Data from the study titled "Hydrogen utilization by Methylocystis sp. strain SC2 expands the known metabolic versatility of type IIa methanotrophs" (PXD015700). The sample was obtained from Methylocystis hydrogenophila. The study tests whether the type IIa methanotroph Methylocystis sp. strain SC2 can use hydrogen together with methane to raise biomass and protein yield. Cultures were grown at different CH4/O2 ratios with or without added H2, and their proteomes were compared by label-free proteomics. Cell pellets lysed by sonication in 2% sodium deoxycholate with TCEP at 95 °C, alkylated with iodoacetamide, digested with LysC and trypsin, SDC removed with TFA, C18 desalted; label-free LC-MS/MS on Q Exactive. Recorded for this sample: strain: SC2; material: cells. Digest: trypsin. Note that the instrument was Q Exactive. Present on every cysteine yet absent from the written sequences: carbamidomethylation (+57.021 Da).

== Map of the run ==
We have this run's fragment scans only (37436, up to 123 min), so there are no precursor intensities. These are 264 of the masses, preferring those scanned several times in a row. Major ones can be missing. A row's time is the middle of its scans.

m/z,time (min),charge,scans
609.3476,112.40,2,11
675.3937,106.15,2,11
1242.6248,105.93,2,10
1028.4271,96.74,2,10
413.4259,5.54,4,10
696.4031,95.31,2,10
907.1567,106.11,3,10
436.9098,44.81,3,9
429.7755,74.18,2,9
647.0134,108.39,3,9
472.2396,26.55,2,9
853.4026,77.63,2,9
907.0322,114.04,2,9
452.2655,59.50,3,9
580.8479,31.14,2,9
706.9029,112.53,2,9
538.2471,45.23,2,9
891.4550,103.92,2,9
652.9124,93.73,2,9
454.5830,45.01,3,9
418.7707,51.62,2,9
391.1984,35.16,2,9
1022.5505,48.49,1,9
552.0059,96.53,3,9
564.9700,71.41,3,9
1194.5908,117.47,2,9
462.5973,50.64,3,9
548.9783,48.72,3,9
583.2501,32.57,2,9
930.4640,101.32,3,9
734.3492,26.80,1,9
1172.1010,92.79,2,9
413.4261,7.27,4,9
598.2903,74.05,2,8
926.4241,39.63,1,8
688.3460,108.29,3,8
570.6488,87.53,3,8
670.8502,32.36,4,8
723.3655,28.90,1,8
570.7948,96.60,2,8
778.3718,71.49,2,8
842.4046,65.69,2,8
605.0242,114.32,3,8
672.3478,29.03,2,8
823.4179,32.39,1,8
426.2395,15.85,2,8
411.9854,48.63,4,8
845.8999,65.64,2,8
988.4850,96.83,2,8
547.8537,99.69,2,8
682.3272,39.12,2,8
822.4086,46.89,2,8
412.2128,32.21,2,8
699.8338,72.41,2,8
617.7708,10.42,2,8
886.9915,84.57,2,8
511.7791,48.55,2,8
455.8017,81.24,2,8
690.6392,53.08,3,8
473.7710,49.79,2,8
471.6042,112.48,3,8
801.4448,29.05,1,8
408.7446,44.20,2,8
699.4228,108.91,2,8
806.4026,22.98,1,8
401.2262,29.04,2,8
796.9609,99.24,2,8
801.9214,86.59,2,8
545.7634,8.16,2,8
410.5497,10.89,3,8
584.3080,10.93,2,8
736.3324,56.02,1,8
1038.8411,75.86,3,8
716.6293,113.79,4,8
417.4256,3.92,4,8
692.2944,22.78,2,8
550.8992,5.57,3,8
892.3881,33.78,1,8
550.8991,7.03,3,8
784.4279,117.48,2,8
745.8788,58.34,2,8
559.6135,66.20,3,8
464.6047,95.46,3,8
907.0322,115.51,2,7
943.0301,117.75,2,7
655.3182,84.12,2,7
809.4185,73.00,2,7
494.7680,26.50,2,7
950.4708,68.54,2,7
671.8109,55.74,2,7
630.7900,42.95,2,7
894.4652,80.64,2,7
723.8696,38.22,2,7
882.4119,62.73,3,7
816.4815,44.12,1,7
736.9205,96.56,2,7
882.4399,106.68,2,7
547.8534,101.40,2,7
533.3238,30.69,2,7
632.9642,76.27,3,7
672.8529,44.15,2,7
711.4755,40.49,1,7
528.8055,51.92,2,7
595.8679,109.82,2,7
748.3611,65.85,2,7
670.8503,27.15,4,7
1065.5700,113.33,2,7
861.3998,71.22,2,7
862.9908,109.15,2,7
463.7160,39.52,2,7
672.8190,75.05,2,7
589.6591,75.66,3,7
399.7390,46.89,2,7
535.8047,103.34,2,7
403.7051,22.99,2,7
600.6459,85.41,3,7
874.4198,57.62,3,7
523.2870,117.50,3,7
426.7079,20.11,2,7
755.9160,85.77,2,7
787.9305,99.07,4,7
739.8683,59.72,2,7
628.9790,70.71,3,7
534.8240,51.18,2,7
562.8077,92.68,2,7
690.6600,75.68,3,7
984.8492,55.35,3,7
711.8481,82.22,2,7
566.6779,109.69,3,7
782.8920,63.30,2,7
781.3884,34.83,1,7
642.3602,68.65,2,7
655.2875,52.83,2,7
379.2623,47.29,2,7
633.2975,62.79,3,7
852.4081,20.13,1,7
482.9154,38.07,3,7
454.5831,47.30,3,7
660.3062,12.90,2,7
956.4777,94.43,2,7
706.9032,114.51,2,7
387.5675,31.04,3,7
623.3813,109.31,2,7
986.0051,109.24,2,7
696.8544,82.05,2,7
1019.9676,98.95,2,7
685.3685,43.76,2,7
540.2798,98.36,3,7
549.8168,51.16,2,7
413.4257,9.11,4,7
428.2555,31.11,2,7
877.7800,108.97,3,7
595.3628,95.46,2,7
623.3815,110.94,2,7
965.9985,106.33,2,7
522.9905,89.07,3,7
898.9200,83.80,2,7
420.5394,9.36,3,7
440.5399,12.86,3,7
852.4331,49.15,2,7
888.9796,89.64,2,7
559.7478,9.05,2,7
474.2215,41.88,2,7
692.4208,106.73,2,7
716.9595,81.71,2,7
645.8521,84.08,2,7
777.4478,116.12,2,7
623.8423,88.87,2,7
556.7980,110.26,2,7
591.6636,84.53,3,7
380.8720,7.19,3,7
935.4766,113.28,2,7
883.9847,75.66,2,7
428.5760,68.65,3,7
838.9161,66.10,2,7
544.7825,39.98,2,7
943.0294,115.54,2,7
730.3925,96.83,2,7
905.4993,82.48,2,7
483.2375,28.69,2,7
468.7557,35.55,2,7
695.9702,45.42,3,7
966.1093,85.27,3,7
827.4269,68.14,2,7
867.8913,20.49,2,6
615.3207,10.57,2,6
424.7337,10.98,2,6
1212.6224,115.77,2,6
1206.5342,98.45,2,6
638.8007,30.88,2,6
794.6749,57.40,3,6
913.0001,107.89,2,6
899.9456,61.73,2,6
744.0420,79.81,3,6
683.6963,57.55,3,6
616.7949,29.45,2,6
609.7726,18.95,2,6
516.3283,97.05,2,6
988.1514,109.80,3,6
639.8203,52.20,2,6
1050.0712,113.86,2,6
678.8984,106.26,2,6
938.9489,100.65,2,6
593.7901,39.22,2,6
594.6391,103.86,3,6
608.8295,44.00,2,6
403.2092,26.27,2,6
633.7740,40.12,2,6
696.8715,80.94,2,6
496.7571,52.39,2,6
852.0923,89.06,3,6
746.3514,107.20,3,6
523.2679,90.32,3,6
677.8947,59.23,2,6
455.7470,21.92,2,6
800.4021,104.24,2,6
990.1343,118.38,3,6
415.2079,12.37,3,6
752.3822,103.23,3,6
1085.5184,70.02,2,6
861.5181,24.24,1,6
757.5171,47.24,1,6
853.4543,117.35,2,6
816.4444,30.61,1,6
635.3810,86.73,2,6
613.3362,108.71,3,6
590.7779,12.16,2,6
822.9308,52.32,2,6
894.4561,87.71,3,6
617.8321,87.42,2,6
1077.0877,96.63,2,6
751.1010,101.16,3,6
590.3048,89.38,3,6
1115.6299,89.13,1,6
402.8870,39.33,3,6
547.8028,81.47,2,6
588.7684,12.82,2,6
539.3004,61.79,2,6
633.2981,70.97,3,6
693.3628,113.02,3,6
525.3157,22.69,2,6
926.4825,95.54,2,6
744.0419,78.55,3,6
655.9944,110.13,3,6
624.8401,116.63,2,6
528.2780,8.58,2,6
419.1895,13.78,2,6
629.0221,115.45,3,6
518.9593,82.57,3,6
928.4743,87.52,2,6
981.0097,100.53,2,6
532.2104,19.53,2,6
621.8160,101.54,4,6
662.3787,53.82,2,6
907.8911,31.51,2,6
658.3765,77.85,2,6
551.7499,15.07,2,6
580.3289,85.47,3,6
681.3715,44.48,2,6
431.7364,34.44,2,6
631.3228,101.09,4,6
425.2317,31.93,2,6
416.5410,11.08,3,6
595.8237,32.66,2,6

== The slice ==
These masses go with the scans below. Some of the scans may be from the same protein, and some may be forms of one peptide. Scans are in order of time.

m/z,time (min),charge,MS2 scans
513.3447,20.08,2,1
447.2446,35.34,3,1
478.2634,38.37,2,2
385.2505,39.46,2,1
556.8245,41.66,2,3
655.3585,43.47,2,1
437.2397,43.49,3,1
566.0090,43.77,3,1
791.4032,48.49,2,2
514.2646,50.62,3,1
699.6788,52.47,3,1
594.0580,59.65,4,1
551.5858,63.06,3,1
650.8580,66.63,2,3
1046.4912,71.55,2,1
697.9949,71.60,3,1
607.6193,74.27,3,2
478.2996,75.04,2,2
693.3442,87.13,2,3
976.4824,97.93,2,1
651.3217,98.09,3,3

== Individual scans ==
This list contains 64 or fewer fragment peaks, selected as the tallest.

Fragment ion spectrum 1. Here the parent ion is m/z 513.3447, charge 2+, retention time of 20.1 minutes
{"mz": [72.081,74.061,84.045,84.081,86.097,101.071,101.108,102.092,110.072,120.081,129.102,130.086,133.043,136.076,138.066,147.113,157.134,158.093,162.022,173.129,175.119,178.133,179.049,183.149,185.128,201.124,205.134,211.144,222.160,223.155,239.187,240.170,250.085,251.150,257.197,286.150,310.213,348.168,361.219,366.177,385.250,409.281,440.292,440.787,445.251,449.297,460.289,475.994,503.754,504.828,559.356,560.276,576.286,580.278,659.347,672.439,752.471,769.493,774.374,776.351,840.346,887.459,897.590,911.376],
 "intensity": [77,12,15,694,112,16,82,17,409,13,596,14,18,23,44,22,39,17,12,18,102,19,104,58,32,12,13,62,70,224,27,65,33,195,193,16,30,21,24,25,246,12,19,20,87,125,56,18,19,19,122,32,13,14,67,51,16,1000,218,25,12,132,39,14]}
Possible peptides:
1. KKPLVVVSR (prob. 0.99)
Labelled peaks:
  72.081 immonium V
  84.081 immonium K-NH3
  86.097 immonium L/I
  101.108 a1
  158.093 y1-NH3
  175.119 y1
  183.149 internal PL-CO
  211.144 internal PL
  239.187 b2-H2O
  240.170 b2-NH3
  257.197 b2
  310.213 internal PLV
  361.219 y3
  385.250 y7++
  409.281 internal PLVV
  440.292 y8-H2O++
  440.787 y8-NH3++
  449.297 y8++
  460.289 y4
  504.828 precursor-NH3++
  559.356 y5
  672.439 y6
  752.471 y7-NH3
  769.493 y7
  897.590 y8

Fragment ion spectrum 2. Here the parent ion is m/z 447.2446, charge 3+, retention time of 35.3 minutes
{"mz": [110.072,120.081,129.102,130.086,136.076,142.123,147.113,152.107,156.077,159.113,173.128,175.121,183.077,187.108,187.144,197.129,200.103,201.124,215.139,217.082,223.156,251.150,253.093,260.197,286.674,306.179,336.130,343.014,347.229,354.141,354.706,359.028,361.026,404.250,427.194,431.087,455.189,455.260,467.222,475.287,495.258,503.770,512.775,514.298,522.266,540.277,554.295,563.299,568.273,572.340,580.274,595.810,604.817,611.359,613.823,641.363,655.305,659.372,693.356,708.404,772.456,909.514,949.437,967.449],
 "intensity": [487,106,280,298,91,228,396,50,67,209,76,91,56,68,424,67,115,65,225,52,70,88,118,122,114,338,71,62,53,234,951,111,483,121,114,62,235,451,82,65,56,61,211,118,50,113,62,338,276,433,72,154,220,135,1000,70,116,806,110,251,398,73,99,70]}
Possible peptides:
1. ITTDHISPAGSIK (prob. 0.99)
Labelled peaks:
  110.072 immonium H
  129.102 y1-H2O
  130.086 y1-NH3
  147.113 y1
  173.128 internal IS-CO
  187.144 a2
  197.129 b2-H2O
  201.124 internal IS
  215.139 b2
  217.082 internal TD
  223.156 internal HI-CO
  251.150 internal HI
  253.093 internal DH
  260.197 y2
  286.674 y6++
  336.130 internal TDH-H2O
  347.229 y3
  354.141 internal TDH
  404.250 y4
  455.189 internal TTDH
  455.260 y9++
  467.222 internal TDHI
  475.287 y5
  503.770 y10-H2O++
  512.775 y10++
  540.277 a5
  554.295 y11-H2O++
  563.299 y11++
  568.273 b5
  572.340 y6
  604.817 y12-H2O++
  613.823 y12++
  641.363 y7-H2O
  659.372 y7
  772.456 y8
  909.514 y9

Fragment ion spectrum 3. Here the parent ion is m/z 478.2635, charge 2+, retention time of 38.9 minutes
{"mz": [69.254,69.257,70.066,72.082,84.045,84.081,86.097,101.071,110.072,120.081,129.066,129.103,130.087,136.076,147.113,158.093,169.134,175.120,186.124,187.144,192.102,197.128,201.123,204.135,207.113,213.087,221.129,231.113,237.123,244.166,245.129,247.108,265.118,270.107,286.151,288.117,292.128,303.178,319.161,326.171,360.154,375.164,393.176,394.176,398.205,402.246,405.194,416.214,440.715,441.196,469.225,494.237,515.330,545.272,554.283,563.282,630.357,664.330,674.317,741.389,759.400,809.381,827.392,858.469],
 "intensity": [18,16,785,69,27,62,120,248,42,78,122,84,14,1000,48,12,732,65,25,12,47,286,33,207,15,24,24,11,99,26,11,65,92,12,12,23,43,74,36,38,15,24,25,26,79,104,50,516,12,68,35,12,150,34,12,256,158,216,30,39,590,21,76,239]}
Possible peptides:
1. PVEDIVGAR (prob. 0.99)
Labelled peaks:
  70.066 immonium P
  72.082 immonium V
  84.045 immonium E-H2O
  86.097 immonium L/I
  101.071 internal GA-CO
  129.066 internal GA
  158.093 y1-NH3
  169.134 a2
  175.120 y1
  197.128 b2
  286.151 y3-NH3
  303.178 y3
  326.171 b3
  402.246 y4
  441.196 b4
  515.330 y5
  554.283 b5
  630.357 y6
  741.389 y7-H2O
  759.400 y7
  858.469 y8

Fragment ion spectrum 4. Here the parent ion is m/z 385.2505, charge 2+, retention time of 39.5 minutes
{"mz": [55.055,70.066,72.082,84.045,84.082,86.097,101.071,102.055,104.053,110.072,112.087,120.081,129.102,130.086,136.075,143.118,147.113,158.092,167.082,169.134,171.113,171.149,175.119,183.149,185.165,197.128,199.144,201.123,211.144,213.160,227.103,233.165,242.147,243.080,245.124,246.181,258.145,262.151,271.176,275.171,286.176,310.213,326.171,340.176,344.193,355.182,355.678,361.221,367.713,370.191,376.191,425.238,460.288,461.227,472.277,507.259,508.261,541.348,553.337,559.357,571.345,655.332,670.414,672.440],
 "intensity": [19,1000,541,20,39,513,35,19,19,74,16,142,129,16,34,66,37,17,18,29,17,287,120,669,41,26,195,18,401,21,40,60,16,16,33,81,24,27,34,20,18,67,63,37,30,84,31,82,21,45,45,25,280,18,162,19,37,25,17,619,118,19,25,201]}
Relative to scan 1, the neutral mass is about 256.19 Da lighter. The peaks in common include scan 1's y1, y3, y4, y5 and y6.
Possible peptides:
1. PLVVVSR (prob. 0.99)
Labelled peaks:
  70.066 immonium P
  72.082 immonium V
  86.097 immonium L/I
  112.087 immonium R-NH3
  158.092 y1-NH3
  171.149 internal VV-CO
  175.119 y1
  183.149 a2
  185.165 internal LV-CO
  199.144 internal VV
  211.144 b2
  213.160 internal LV
  245.124 y2-NH3
  262.151 y2
  271.176 y5-H2O++
  286.176 internal VVS
  310.213 b3
  344.193 y3-NH3
  361.221 y3
  460.288 y4
  541.348 y5-H2O
  559.357 y5
  672.440 y6

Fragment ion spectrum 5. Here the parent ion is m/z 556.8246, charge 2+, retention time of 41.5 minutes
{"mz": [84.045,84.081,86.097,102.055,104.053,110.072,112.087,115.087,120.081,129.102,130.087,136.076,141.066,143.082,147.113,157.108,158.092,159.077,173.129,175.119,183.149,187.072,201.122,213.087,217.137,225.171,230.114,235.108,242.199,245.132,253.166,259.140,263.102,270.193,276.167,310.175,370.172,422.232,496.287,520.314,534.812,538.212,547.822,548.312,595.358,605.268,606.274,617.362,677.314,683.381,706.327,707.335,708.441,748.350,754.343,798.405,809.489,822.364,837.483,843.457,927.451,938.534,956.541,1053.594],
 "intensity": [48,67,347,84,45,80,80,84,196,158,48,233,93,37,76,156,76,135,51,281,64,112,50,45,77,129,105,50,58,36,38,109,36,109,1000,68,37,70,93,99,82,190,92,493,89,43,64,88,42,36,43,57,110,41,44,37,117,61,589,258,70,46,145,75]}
Possible peptides:
1. RLPEVIETR (prob. 0.99)
Labelled peaks:
  84.045 immonium E-H2O
  86.097 immonium L/I
  102.055 immonium E
  112.087 immonium R-NH3
  157.108 y1-H2O
  158.092 y1-NH3
  175.119 y1
  242.199 a2
  253.166 b2-NH3
  259.140 y2-NH3
  270.193 b2
  276.167 y2
  422.232 y7++
  496.287 b4
  547.822 precursor-H2O++
  548.312 precursor-NH3++
  595.358 b5
  617.362 y5
  708.441 b6
  809.489 a7
  837.483 b7
  843.457 y7
  938.534 b8
  956.541 y8

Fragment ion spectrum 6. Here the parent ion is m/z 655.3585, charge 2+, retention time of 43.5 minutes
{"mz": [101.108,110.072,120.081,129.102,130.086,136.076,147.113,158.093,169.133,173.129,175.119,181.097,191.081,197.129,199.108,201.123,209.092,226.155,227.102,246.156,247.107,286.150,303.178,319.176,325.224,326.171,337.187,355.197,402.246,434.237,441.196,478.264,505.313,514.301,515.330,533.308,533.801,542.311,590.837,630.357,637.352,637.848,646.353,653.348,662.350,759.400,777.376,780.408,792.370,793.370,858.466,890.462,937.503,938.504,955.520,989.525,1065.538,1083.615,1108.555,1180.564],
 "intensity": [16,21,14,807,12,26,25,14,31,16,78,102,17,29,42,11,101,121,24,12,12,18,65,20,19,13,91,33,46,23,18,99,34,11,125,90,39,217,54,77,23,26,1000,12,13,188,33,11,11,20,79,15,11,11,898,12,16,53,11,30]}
Compared with scan 3, this peptide measures about 354.19 Da heavier. Recurring here: scan 3's y1, y3, y4, y5, y6, y7 and y8.
Possible peptides:
1. EPKPVEDIVGAR (prob. 0.99)
Labelled peaks:
  101.108 immonium K
  158.093 y1-NH3
  169.133 internal PV-CO
  175.119 y1
  197.129 internal PV
  199.108 a2
  209.092 b2-H2O
  226.155 internal PK
  227.102 b2
  246.156 y2
  286.150 y3-NH3
  303.178 y3
  325.224 internal KPV
  326.171 internal PVE
  337.187 b3-H2O
  355.197 b3
  402.246 y4
  434.237 b4-H2O
  441.196 internal PVED
  478.264 y9++
  515.330 y5
  533.308 b5-H2O
  533.801 y10-NH3++
  542.311 y10++
  590.837 y11++
  630.357 y6
  646.353 precursor-H2O++
  653.348 internal PVEDIV
  662.350 b6-H2O
  759.400 y7
  777.376 b7-H2O
  858.466 y8
  890.462 b8-H2O
  937.503 y9-H2O
  938.504 y9-H2O iso1
  955.520 y9
  989.525 b9-H2O
  1083.615 y10

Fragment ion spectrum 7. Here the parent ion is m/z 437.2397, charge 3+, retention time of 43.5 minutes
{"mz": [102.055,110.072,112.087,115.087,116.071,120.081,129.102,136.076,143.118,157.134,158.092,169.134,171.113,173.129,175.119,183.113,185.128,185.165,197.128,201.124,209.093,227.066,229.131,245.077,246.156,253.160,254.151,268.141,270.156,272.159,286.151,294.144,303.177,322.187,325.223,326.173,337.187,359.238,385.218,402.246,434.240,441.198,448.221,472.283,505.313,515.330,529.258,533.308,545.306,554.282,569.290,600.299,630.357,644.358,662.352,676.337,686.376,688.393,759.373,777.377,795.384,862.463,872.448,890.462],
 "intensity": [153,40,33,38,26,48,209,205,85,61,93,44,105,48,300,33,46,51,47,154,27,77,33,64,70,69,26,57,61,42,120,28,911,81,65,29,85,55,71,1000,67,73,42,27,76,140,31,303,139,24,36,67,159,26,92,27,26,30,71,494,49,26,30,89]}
Same neutral mass as scan 6, at another charge and at about the same time. Recurring here: scan 6's y1, y2, y3, y4, y5 and y6.
Possible peptides:
1. EPKPVEDIVGAR (prob. 0.99)
Labelled peaks:
  102.055 a1
  112.087 immonium R-NH3
  158.092 y1-NH3
  169.134 internal PV-CO
  175.119 y1
  197.128 internal PV
  209.093 b2-H2O
  227.066 internal ED-H2O
  229.131 y2-NH3
  245.077 internal ED
  246.156 y2
  286.151 y3-NH3
  303.177 y3
  325.223 internal KPV
  326.173 internal PVE
  337.187 b3-H2O
  385.218 y4-NH3
  402.246 y4
  434.240 b4-H2O
  441.198 internal PVED
  515.330 y5
  533.308 b5-H2O
  554.282 internal PVEDI
  630.357 y6
  662.352 b6-H2O
  777.377 b7-H2O
  795.384 b7
  890.462 b8-H2O

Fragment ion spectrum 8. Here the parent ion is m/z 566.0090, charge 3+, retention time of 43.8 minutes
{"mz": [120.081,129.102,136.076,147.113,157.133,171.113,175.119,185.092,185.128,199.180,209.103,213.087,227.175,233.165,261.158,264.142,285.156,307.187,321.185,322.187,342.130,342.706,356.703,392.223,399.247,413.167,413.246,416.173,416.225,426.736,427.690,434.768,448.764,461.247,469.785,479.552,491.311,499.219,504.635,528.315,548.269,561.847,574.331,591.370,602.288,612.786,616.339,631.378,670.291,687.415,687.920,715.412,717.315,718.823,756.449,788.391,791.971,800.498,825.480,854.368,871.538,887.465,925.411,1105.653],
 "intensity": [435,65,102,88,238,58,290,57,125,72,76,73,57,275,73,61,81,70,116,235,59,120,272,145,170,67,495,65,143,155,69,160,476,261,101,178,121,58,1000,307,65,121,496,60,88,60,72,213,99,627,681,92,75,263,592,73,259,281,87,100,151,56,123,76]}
Possible peptides:
1. LAHLRPHAILINTAR (prob. 0.99)
Labelled peaks:
  157.133 a2
  175.119 y1
  185.128 b2
  199.180 internal IL-CO
  209.103 internal AH
  227.175 internal IL
  322.187 b3
  413.246 b7++
  448.764 b8++
  461.247 y4
  504.635 y13+++
  528.315 y14+++
  561.847 b10++
  574.331 y5
  591.370 b5
  631.378 y11++
  687.415 y6
  687.920 y12++
  756.449 y13++
  791.971 y14++
  800.498 y7
  825.480 b7
  871.538 y8
  1105.653 y10

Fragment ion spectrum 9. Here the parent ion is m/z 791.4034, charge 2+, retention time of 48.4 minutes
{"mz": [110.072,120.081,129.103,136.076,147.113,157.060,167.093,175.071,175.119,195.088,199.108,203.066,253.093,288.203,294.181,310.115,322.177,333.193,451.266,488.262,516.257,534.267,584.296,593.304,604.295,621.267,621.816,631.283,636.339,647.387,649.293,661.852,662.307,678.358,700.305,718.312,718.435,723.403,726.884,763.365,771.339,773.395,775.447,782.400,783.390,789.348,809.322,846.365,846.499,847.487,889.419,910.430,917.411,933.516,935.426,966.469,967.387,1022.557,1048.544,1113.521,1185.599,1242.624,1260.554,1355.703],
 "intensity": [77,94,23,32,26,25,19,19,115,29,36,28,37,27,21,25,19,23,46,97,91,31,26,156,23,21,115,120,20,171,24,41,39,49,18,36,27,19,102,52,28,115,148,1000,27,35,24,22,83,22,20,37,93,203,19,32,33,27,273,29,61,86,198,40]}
Possible peptides:
1. EPLGHDSAGAPVYLR (prob. 0.99)
Labelled peaks:
  110.072 immonium H
  136.076 immonium Y
  167.093 internal GH-CO
  175.071 internal DS-CO
  175.119 y1
  195.088 internal GH
  199.108 a2
  203.066 internal DS
  253.093 internal HD
  288.203 y2
  310.115 internal GHD
  322.177 b3-H2O
  451.266 y3
  516.257 b5-H2O
  534.267 b5
  584.296 y11-H2O++
  593.304 y11++
  621.816 y12++
  631.283 b6-H2O
  647.387 y5
  649.293 b6
  678.358 y13++
  718.312 b7-H2O
  726.884 y14++
  775.447 y7
  782.400 precursor-H2O++
  789.348 b8-H2O
  917.411 b10-H2O
  933.516 y9
  935.426 b10
  1048.544 y10
  1185.599 y11
  1242.624 y12
  1355.703 y13

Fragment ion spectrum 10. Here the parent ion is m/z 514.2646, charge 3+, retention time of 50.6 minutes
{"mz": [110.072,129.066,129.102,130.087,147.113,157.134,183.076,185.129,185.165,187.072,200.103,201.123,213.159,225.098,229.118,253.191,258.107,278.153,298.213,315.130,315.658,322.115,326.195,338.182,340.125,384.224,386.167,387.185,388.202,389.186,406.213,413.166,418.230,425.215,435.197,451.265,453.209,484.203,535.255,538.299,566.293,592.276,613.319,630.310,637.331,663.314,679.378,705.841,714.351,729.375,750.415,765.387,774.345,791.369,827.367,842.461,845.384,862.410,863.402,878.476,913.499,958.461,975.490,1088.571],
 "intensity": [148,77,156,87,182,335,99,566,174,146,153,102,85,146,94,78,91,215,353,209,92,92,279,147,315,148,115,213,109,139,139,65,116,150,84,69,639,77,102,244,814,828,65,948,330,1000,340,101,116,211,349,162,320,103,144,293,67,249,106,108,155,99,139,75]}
Possible peptides:
1. IDSHLIAQAGEQMK (prob. 0.99)
Labelled peaks:
  110.072 immonium H
  129.066 internal AG
  129.102 y1-H2O
  130.087 y1-NH3
  147.113 y1
  157.134 internal IA-CO
  185.129 internal IA
  187.072 internal GE
  200.103 internal AQ
  201.123 a2
  225.098 internal SH
  229.118 b2
  258.107 internal EQ
  278.153 y2
  298.213 internal LIA
  315.130 internal GEQ
  322.115 internal DSH-H2O
  338.182 internal SHL
  340.125 internal DSH
  384.224 internal IAQA
  386.167 internal QAGE
  387.185 y7-H2O++
  388.202 y3-H2O
  389.186 y3-NH3
  406.213 y3
  425.215 a4
  435.197 b4-H2O
  451.265 internal SHLI
  453.209 b4
  535.255 y4
  538.299 a5
  566.293 b5
  592.276 y5
  613.319 y11++
  663.314 y6
  679.378 b6
  705.841 y13-NH3++
  714.351 y13++
  750.415 b7
  774.345 y7-NH3
  791.369 y7
  845.384 y8-NH3
  862.410 y8
  878.476 b8
  958.461 y9-NH3
  975.490 y9
  1088.571 y10

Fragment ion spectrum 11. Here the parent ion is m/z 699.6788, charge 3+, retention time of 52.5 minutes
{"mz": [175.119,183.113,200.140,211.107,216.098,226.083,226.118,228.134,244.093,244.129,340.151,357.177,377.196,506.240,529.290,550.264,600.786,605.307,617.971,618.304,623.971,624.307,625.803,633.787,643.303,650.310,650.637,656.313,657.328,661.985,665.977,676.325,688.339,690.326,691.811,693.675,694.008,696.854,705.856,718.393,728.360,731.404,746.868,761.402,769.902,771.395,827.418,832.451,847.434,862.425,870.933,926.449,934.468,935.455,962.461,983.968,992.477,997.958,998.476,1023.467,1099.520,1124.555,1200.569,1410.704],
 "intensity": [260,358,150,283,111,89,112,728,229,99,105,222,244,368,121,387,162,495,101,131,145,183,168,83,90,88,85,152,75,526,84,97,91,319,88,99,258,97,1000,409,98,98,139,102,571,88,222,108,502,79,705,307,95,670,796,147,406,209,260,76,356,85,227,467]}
Possible peptides:
1. LNESDKPLTHDELVEAMR (prob. 0.99)
Labelled peaks:
  175.119 y1
  200.140 a2
  211.107 b2-NH3
  216.098 internal NE-CO
  226.083 internal NE-H2O
  228.134 b2
  244.093 internal NE
  244.129 internal DK
  340.151 b3-NH3
  357.177 b3
  377.196 y3
  506.240 y4
  550.264 y9++
  600.786 y10++
  605.307 y5
  623.971 y16+++
  624.307 y16+++ iso1
  625.803 b11++
  657.328 y11++
  661.985 y17+++
  690.326 b12++
  693.675 precursor-H2O+++
  694.008 precursor-NH3+++
  696.854 y12-H2O++
  705.856 y12++
  718.393 y6
  746.868 b13++
  769.902 y13++
  827.418 y14++
  847.434 y7
  862.425 y15-NH3++
  870.933 y15++
  926.449 y16-H2O++
  935.455 y16++
  962.461 y8
  983.968 y17-NH3++
  992.477 y17++
  1099.520 y9
  1200.569 y10
  1410.704 y12

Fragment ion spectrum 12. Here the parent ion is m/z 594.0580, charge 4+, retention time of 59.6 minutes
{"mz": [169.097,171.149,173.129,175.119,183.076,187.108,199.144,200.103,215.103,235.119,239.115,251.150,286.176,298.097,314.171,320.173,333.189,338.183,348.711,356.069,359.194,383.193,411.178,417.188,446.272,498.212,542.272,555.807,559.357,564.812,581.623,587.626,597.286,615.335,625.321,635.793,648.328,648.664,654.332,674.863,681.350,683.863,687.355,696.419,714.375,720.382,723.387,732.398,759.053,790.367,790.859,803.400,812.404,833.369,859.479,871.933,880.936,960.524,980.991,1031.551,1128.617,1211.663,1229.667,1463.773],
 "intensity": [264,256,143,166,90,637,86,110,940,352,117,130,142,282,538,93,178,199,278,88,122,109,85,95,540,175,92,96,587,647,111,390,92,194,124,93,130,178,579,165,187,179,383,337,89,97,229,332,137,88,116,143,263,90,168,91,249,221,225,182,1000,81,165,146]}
Possible peptides:
1. VDVVSIHCPHTPATYHLLSAR (prob. 0.99)
Labelled peaks:
  169.097 internal PA
  171.149 internal VV-CO
  175.119 y1
  187.108 a2
  199.144 internal VV
  215.103 b2
  235.119 internal PH
  239.115 internal HT
  251.150 internal IH
  286.176 a3
  298.097 internal HC
  314.171 b3
  320.173 internal SIH-H2O
  333.189 y3
  338.183 internal SIH
  348.711 y6++
  411.178 internal IHC
  446.272 y4
  498.212 internal SIHC
  555.807 y10-H2O++
  559.357 y5
  564.812 y10++
  587.626 y15+++
  615.335 y11++
  625.321 y16+++
  654.332 y17+++
  674.863 y12-H2O++
  683.863 y12++
  687.355 y18+++
  696.419 y6
  720.382 y19+++
  723.387 y13-H2O++
  732.398 y13++
  803.400 y14-H2O++
  812.404 y14++
  859.479 y7
  871.933 y15-H2O++
  880.936 y15++
  960.524 y8
  980.991 y17++
  1128.617 y10
  1211.663 y11-H2O
  1229.667 y11
  1463.773 y13

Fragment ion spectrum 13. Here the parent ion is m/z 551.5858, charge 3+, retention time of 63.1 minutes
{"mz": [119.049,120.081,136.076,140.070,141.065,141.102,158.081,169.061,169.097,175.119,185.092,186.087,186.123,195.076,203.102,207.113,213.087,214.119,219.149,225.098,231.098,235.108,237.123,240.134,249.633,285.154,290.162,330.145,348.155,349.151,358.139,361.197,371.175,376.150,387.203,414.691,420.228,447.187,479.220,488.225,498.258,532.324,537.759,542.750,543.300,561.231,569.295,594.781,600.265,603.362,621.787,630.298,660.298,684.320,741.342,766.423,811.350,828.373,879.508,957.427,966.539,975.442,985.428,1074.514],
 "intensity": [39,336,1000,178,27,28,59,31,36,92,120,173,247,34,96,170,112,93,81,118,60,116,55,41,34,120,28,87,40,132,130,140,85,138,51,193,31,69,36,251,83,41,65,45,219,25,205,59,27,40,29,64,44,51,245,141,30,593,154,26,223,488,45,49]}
Possible peptides:
1. ETYANVFSGDAHWR (prob. 0.99)
Labelled peaks:
  120.081 immonium F
  136.076 immonium Y
  175.119 y1
  186.087 internal AN
  186.123 internal NV-CO
  203.102 a2
  207.113 internal YA-CO
  213.087 b2-H2O
  214.119 internal NV
  231.098 b2
  235.108 internal YA
  249.633 y3++
  285.154 y4++
  349.151 internal YAN
  361.197 y2
  371.175 y6++
  376.150 b3-H2O
  414.691 y7++
  447.187 b4-H2O
  479.220 y8-H2O++
  488.225 y8++
  498.258 y3
  537.759 y9++
  561.231 b5-H2O
  569.295 y4
  594.781 y10++
  621.787 y11-NH3++
  630.298 y11++
  660.298 b6-H2O
  684.320 y5
  741.342 y6
  811.350 y7-NH3
  828.373 y7
  957.427 y8-H2O
  975.442 y8
  1074.514 y9
Another precursor seems to contribute: HSIYAPFLR/2 at m/z 552.30, with b2 225.098, y4 532.324, y5 603.362, y6 766.423, y7 879.508, y8 966.539

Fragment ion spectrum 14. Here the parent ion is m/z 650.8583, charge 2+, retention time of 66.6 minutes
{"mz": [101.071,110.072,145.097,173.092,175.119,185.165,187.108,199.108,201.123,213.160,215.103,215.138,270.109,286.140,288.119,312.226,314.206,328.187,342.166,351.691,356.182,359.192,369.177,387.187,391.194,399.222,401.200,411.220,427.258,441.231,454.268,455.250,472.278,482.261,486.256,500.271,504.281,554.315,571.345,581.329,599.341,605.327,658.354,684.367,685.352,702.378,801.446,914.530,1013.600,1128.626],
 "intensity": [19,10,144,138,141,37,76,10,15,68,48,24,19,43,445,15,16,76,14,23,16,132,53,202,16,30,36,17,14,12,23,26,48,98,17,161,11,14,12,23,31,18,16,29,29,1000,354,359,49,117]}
Possible peptides:
1. TADVLVPTITDR (prob. 0.99)
Labelled peaks:
  145.097 a2
  173.092 b2
  175.119 y1
  185.165 internal VL-CO
  187.108 internal DV-CO
  199.108 internal PT
  213.160 internal VL
  215.103 internal DV
  215.138 internal TI
  270.109 b3-H2O
  286.140 internal ADV
  288.119 b3
  312.226 internal VLV
  328.187 internal DVL
  351.691 y6++
  359.192 a4
  369.177 b4-H2O
  387.187 b4
  391.194 y3
  399.222 internal ADVL
  427.258 internal DVLV
  472.278 a5
  482.261 b5-H2O
  500.271 b5
  504.281 y4
  571.345 a6
  581.329 b6-H2O
  599.341 b6
  605.327 y5
  684.367 y6-H2O
  685.352 y6-NH3
  702.378 y6
  801.446 y7
  914.530 y8
  1013.600 y9
  1128.626 y10

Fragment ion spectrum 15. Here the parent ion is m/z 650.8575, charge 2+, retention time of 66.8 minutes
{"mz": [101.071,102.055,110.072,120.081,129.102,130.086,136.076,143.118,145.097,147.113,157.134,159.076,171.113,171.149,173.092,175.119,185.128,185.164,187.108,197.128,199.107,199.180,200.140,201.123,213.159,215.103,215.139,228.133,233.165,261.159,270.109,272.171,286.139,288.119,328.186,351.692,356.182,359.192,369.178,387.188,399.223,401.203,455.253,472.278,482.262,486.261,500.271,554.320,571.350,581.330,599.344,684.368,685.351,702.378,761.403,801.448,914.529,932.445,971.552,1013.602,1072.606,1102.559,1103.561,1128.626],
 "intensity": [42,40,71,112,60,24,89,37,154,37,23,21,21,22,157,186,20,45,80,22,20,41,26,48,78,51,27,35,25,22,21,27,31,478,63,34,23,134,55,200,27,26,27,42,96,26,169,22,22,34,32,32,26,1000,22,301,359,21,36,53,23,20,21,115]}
Same precursor as scan 14 and at about the same time. The peaks in common include that scan's b6, y1, y6, y6++, y7, y8, y9 and y10.
Possible peptides:
1. TADVLVPTITDR (prob. 0.99)
Labelled peaks:
  145.097 a2
  171.113 internal PT-CO
  173.092 b2
  175.119 y1
  185.164 internal VL-CO
  187.108 internal DV-CO
  197.128 internal VP
  199.107 internal PT
  213.159 internal VL
  215.103 internal DV
  215.139 internal TI
  270.109 b3-H2O
  286.139 internal ADV
  288.119 b3
  328.186 internal DVL
  351.692 y6++
  359.192 a4
  369.178 b4-H2O
  387.188 b4
  399.223 internal ADVL
  472.278 a5
  482.262 b5-H2O
  500.271 b5
  581.330 b6-H2O
  599.344 b6
  684.368 y6-H2O
  685.351 y6-NH3
  702.378 y6
  801.448 y7
  914.529 y8
  1013.602 y9
  1128.626 y10

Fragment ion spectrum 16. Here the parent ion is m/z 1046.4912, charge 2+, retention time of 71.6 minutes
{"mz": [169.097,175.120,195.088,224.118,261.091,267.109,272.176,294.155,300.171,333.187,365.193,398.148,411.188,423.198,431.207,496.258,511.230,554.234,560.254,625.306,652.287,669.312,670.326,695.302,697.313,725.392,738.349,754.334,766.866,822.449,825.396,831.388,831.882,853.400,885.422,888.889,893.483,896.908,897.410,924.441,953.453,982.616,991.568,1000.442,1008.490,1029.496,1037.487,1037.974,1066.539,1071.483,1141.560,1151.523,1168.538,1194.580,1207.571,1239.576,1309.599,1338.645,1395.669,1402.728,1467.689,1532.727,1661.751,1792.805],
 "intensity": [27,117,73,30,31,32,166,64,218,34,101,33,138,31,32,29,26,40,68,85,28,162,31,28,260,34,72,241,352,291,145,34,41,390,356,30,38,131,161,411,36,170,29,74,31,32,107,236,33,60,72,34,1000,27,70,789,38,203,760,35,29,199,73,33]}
Possible peptides:
1. WLMEHGVAPADFNQYGTR (prob. 0.99)
Labelled peaks:
  169.097 internal AP
  175.120 y1
  195.088 internal HG
  261.091 internal ME
  267.109 internal EH
  272.176 a2
  294.155 internal HGV
  300.171 b2
  333.187 y3
  365.193 internal HGVA
  398.148 internal MEH
  423.198 internal EHGV
  431.207 b3
  511.230 internal LMEH
  560.254 b4
  697.313 b5
  738.349 y6
  754.334 b6
  766.866 y14++
  831.388 y15++
  831.882 y15++ iso1
  853.400 b7
  885.422 y7
  896.908 y16++
  897.410 y16++ iso1
  924.441 b8
  953.453 y17++
  1000.442 y8
  1037.487 precursor-H2O++
  1037.974 precursor-NH3++
  1071.483 y9
  1168.538 y10
  1239.576 y11
  1338.645 y12
  1395.669 y13
  1532.727 y14
  1792.805 y16

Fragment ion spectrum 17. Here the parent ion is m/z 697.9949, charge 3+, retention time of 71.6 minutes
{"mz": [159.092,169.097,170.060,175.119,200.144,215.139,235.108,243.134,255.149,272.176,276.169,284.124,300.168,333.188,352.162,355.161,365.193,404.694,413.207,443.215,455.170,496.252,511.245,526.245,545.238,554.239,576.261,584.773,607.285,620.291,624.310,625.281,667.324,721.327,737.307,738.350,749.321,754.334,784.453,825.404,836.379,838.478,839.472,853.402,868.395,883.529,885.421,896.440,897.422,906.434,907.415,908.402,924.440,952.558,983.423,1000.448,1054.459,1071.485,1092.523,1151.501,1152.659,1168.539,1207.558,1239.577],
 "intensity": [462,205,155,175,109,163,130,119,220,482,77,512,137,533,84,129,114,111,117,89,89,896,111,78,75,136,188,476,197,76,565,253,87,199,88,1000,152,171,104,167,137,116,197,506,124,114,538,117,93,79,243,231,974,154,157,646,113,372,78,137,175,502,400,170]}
Same neutral mass as scan 16, at another charge and at about the same time. The peaks in common include that scan's y1, y3, y6, y7, y8, y9, y10 and y11.
Possible peptides:
1. WLMEHGVAPADFNQYGTR (prob. 0.99)
Labelled peaks:
  159.092 immonium W
  169.097 internal AP
  175.119 y1
  272.176 a2
  276.169 y2
  284.124 internal PAD
  300.168 b2
  333.188 y3
  355.161 internal APAD
  365.193 internal HGVA
  443.215 y7++
  455.170 internal MEHG
  496.252 y4
  511.245 b9++
  545.238 internal PADFN
  576.261 y10-NH3++
  584.773 y10++
  607.285 y5-NH3
  620.291 y11++
  624.310 y5
  721.327 y6-NH3
  738.350 y6
  754.334 b6
  825.404 a7
  853.402 b7
  868.395 y7-NH3
  885.421 y7
  896.440 a8
  906.434 b8-H2O
  924.440 b8
  983.423 y8-NH3
  1000.448 y8
  1054.459 y9-NH3
  1071.485 y9
  1092.523 b10
  1168.539 y10
  1207.558 b11
  1239.577 y11

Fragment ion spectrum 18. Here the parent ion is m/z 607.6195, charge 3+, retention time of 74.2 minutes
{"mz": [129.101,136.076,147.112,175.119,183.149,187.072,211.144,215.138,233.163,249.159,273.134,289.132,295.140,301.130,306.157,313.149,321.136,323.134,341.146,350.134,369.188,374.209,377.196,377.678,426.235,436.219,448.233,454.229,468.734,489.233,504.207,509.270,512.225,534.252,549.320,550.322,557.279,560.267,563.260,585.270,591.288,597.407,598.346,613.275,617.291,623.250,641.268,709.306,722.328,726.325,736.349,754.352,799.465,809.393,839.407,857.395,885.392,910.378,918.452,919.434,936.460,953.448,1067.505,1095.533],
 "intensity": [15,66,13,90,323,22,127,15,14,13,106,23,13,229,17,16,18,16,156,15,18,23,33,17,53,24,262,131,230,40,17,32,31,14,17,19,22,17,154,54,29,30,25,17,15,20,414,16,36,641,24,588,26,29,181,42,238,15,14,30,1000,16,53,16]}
Possible peptides:
1. HYPGGEIMPIYDAAMR (prob. 0.99)
Labelled peaks:
  136.076 immonium Y
  175.119 y1
  183.149 internal PI-CO
  187.072 internal GE
  211.144 internal PI
  273.134 a2
  289.132 y2-NH3
  301.130 b2
  306.157 y2
  321.136 b6++
  341.146 internal PGGE
  350.134 internal YDA
  374.209 internal PIY
  377.196 y3
  377.678 b7++
  448.233 y4
  454.229 internal PGGEI
  468.734 y8++
  489.233 internal PIYD
  512.225 b5
  534.252 y9++
  563.260 y5
  585.270 internal PGGEIM
  613.275 a6
  641.268 b6
  726.325 y6
  754.352 b7
  839.407 y7
  857.395 a8
  885.392 b8
  918.452 y8-H2O
  919.434 y8-NH3
  936.460 y8
  1067.505 y9
  1095.533 b10

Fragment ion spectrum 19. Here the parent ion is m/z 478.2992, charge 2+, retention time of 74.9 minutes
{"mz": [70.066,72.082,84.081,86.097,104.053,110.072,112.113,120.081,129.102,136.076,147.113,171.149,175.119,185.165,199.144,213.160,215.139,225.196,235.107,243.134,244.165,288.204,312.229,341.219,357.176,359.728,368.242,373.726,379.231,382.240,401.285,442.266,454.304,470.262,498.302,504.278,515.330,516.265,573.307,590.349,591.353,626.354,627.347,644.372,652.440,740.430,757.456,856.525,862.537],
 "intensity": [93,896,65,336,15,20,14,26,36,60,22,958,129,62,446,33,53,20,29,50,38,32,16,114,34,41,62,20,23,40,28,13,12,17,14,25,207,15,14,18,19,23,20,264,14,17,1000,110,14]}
Possible peptides:
1. VVLENLLR (prob. 0.99)
Labelled peaks:
  72.082 immonium V
  86.097 immonium L/I
  171.149 a2
  175.119 y1
  185.165 internal VL-CO
  199.144 b2
  213.160 internal VL
  215.139 internal LE-CO
  243.134 internal LE
  288.204 y2
  312.229 b3
  341.219 internal NLL
  357.176 internal LEN
  379.231 y6++
  401.285 y3
  470.262 internal LENL
  498.302 y4-NH3
  515.330 y4
  627.347 y5-NH3
  644.372 y5
  740.430 y6-NH3
  757.456 y6
  856.525 y7

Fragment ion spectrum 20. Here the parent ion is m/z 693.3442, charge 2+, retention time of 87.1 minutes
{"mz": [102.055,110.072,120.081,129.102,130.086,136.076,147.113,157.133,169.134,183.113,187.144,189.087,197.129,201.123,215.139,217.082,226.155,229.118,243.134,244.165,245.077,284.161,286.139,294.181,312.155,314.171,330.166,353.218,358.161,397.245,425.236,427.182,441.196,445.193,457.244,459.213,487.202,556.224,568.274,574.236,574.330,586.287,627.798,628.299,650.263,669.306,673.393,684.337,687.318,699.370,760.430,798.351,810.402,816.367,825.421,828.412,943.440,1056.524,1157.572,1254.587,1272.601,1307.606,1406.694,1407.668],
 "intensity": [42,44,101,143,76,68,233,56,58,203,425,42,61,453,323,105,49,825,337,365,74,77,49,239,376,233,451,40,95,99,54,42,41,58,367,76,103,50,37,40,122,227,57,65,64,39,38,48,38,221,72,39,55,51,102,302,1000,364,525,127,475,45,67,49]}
Possible peptides:
1. IDTLDELEYFK (prob. 0.99)
Labelled peaks:
  102.055 immonium E
  120.081 immonium F
  129.102 y1-H2O
  130.086 y1-NH3
  136.076 immonium Y
  147.113 y1
  187.144 internal TL-CO
  189.087 internal DT-CO
  197.129 internal TL-H2O
  201.123 a2
  215.139 internal TL
  217.082 internal DT
  229.118 b2
  243.134 internal EL
  245.077 internal DE
  294.181 y2
  312.155 b3-H2O
  330.166 b3
  358.161 internal LDE
  425.236 b4-H2O
  445.193 internal DTLD
  457.244 y3
  487.202 internal DELE
  568.274 y4-H2O
  586.287 y4
  627.798 y10-H2O++
  628.299 y10-H2O++ iso1
  669.306 b6-H2O
  684.337 precursor-H2O++
  687.318 b6
  699.370 y5
  810.402 y6-H2O
  828.412 y6
  943.440 y7
  1056.524 y8
  1157.572 y9
  1254.587 y10-H2O
  1272.601 y10

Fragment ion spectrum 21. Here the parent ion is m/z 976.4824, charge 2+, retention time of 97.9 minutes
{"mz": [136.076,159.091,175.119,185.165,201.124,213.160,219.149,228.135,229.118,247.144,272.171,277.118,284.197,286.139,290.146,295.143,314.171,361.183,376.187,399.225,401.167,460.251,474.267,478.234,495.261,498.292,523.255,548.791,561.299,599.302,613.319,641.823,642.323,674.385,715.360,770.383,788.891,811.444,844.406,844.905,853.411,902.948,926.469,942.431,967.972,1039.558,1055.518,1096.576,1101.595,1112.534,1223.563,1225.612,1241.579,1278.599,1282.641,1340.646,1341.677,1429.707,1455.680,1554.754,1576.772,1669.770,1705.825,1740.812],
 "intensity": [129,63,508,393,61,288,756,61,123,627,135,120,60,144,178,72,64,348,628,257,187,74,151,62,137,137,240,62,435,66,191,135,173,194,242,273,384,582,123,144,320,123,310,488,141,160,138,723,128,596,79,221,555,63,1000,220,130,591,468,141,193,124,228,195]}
Possible peptides:
1. FVEFFGEGLDHLSLADR (prob. 0.99)
Labelled peaks:
  175.119 y1
  201.124 internal LS
  219.149 a2
  229.118 internal VE
  247.144 b2
  277.118 internal EF
  286.139 internal GLD
  290.146 y2
  295.143 internal FF
  361.183 y3
  376.187 b3
  474.267 y4
  495.261 a4
  523.255 b4
  548.791 y10++
  561.299 y5
  641.823 y12++
  642.323 y12++ iso1
  674.385 y6
  715.360 y13++
  788.891 y14++
  811.444 y7
  844.406 y15-H2O++
  844.905 y15-NH3++
  853.411 y15++
  902.948 y16++
  926.469 y8
  967.972 precursor-NH3++
  1039.558 y9
  1096.576 y10
  1225.612 y11
  1282.641 y12
  1429.707 y13
  1576.772 y14
  1705.825 y15

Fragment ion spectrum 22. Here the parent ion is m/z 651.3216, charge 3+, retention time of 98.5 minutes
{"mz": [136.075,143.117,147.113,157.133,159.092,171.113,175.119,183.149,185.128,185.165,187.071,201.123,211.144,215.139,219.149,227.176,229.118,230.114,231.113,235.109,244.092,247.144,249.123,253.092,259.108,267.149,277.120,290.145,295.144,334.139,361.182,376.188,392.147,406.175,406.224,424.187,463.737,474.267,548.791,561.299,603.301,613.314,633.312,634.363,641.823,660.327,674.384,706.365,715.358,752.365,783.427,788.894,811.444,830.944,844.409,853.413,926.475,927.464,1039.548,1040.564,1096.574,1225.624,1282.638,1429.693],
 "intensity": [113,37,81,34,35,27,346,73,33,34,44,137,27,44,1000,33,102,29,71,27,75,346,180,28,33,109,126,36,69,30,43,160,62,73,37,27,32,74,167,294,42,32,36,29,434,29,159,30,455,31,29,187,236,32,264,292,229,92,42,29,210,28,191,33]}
The same neutral mass as scan 21, in a different charge state. Shared peaks include scan 21's y10++, y11, y12, y12++, y13, y13++, y14++ and y15++.
Possible peptides:
1. FVEFFGEGLDHLSLADR (prob. 0.99)
Labelled peaks:
  143.117 internal GL-CO
  157.133 internal LA-CO
  171.113 internal GL
  175.119 y1
  185.128 internal LA
  187.071 internal GE
  201.123 internal LS
  219.149 a2
  229.118 internal VE
  244.092 internal GEG
  247.144 b2
  249.123 internal EF-CO
  253.092 internal DH
  259.108 internal EF-H2O
  267.149 internal FF-CO
  277.120 internal EF
  290.145 y2
  295.144 internal FF
  334.139 internal FGE
  361.182 y3
  376.188 b3
  406.175 internal EFF-H2O
  406.224 y7++
  424.187 internal EFF
  463.737 y8++
  474.267 y4
  548.791 y10++
  561.299 y5
  613.314 y11++
  633.312 y12-NH3++
  641.823 y12++
  674.384 y6
  715.358 y13++
  788.894 y14++
  811.444 y7
  844.409 y15-H2O++
  853.413 y15++
  926.475 y8
  1039.548 y9
  1096.574 y10
  1225.624 y11
  1282.638 y12
  1429.693 y13

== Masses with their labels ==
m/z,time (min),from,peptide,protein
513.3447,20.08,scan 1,KKPLVVVSR,D-glycerate dehydrogenase (A0A3G8M9F1)
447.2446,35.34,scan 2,ITTDHISPAGSIK,acnA
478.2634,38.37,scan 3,PVEDIVGAR,acnA
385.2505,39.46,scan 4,PLVVVSR,D-glycerate dehydrogenase (A0A3G8M9F1)
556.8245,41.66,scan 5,RLPEVIETR,D-glycerate dehydrogenase (A0A3G8M9F1)
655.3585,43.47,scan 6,EPKPVEDIVGAR,acnA
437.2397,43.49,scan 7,EPKPVEDIVGAR,acnA
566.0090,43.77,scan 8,LAHLRPHAILINTAR,D-glycerate dehydrogenase (A0A3G8M9F1)
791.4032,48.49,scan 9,EPLGHDSAGAPVYLR,acnA
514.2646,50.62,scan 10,IDSHLIAQAGEQMK,D-glycerate dehydrogenase (A0A3G8M9F1)
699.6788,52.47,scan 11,LNESDKPLTHDELVEAMR,D-glycerate dehydrogenase (A0A3G8M9F1)
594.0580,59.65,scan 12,VDVVSIHCPHTPATYHLLSAR,D-glycerate dehydrogenase (A0A3G8M9F1)
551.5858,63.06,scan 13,ETYANVFSGDAHWR,acnA
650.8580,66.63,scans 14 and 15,TADVLVPTITDR,D-glycerate dehydrogenase (A0A3G8M9F1)
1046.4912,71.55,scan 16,WLMEHGVAPADFNQYGTR,acnA
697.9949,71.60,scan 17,WLMEHGVAPADFNQYGTR,acnA
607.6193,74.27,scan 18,HYPGGEIMPIYDAAMR,a variant or close relative of acnA
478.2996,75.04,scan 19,VVLENLLR,acnA
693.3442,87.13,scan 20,IDTLDELEYFK,acnA
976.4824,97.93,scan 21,FVEFFGEGLDHLSLADR,acnA
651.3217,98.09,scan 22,FVEFFGEGLDHLSLADR,acnA

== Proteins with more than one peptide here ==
- Scans 1, 4, 5, 8, 10, 11, 12, 14 and 15: 8 peptides of D-glycerate dehydrogenase (EHO51_13890, A0A3G8M9F1, Methylocystis rosea). These scans cover residues 4-21, 30-73, 207-227 and 229-243 of its 331 residues.
- Scans 2, 3, 6, 7, 9, 13, 16, 17, 18, 19, 20, 21 and 22: 10 peptides of Aconitate hydratase (acnA, A0ABX6EJ83, Methylocystis rosea) or of its close relatives.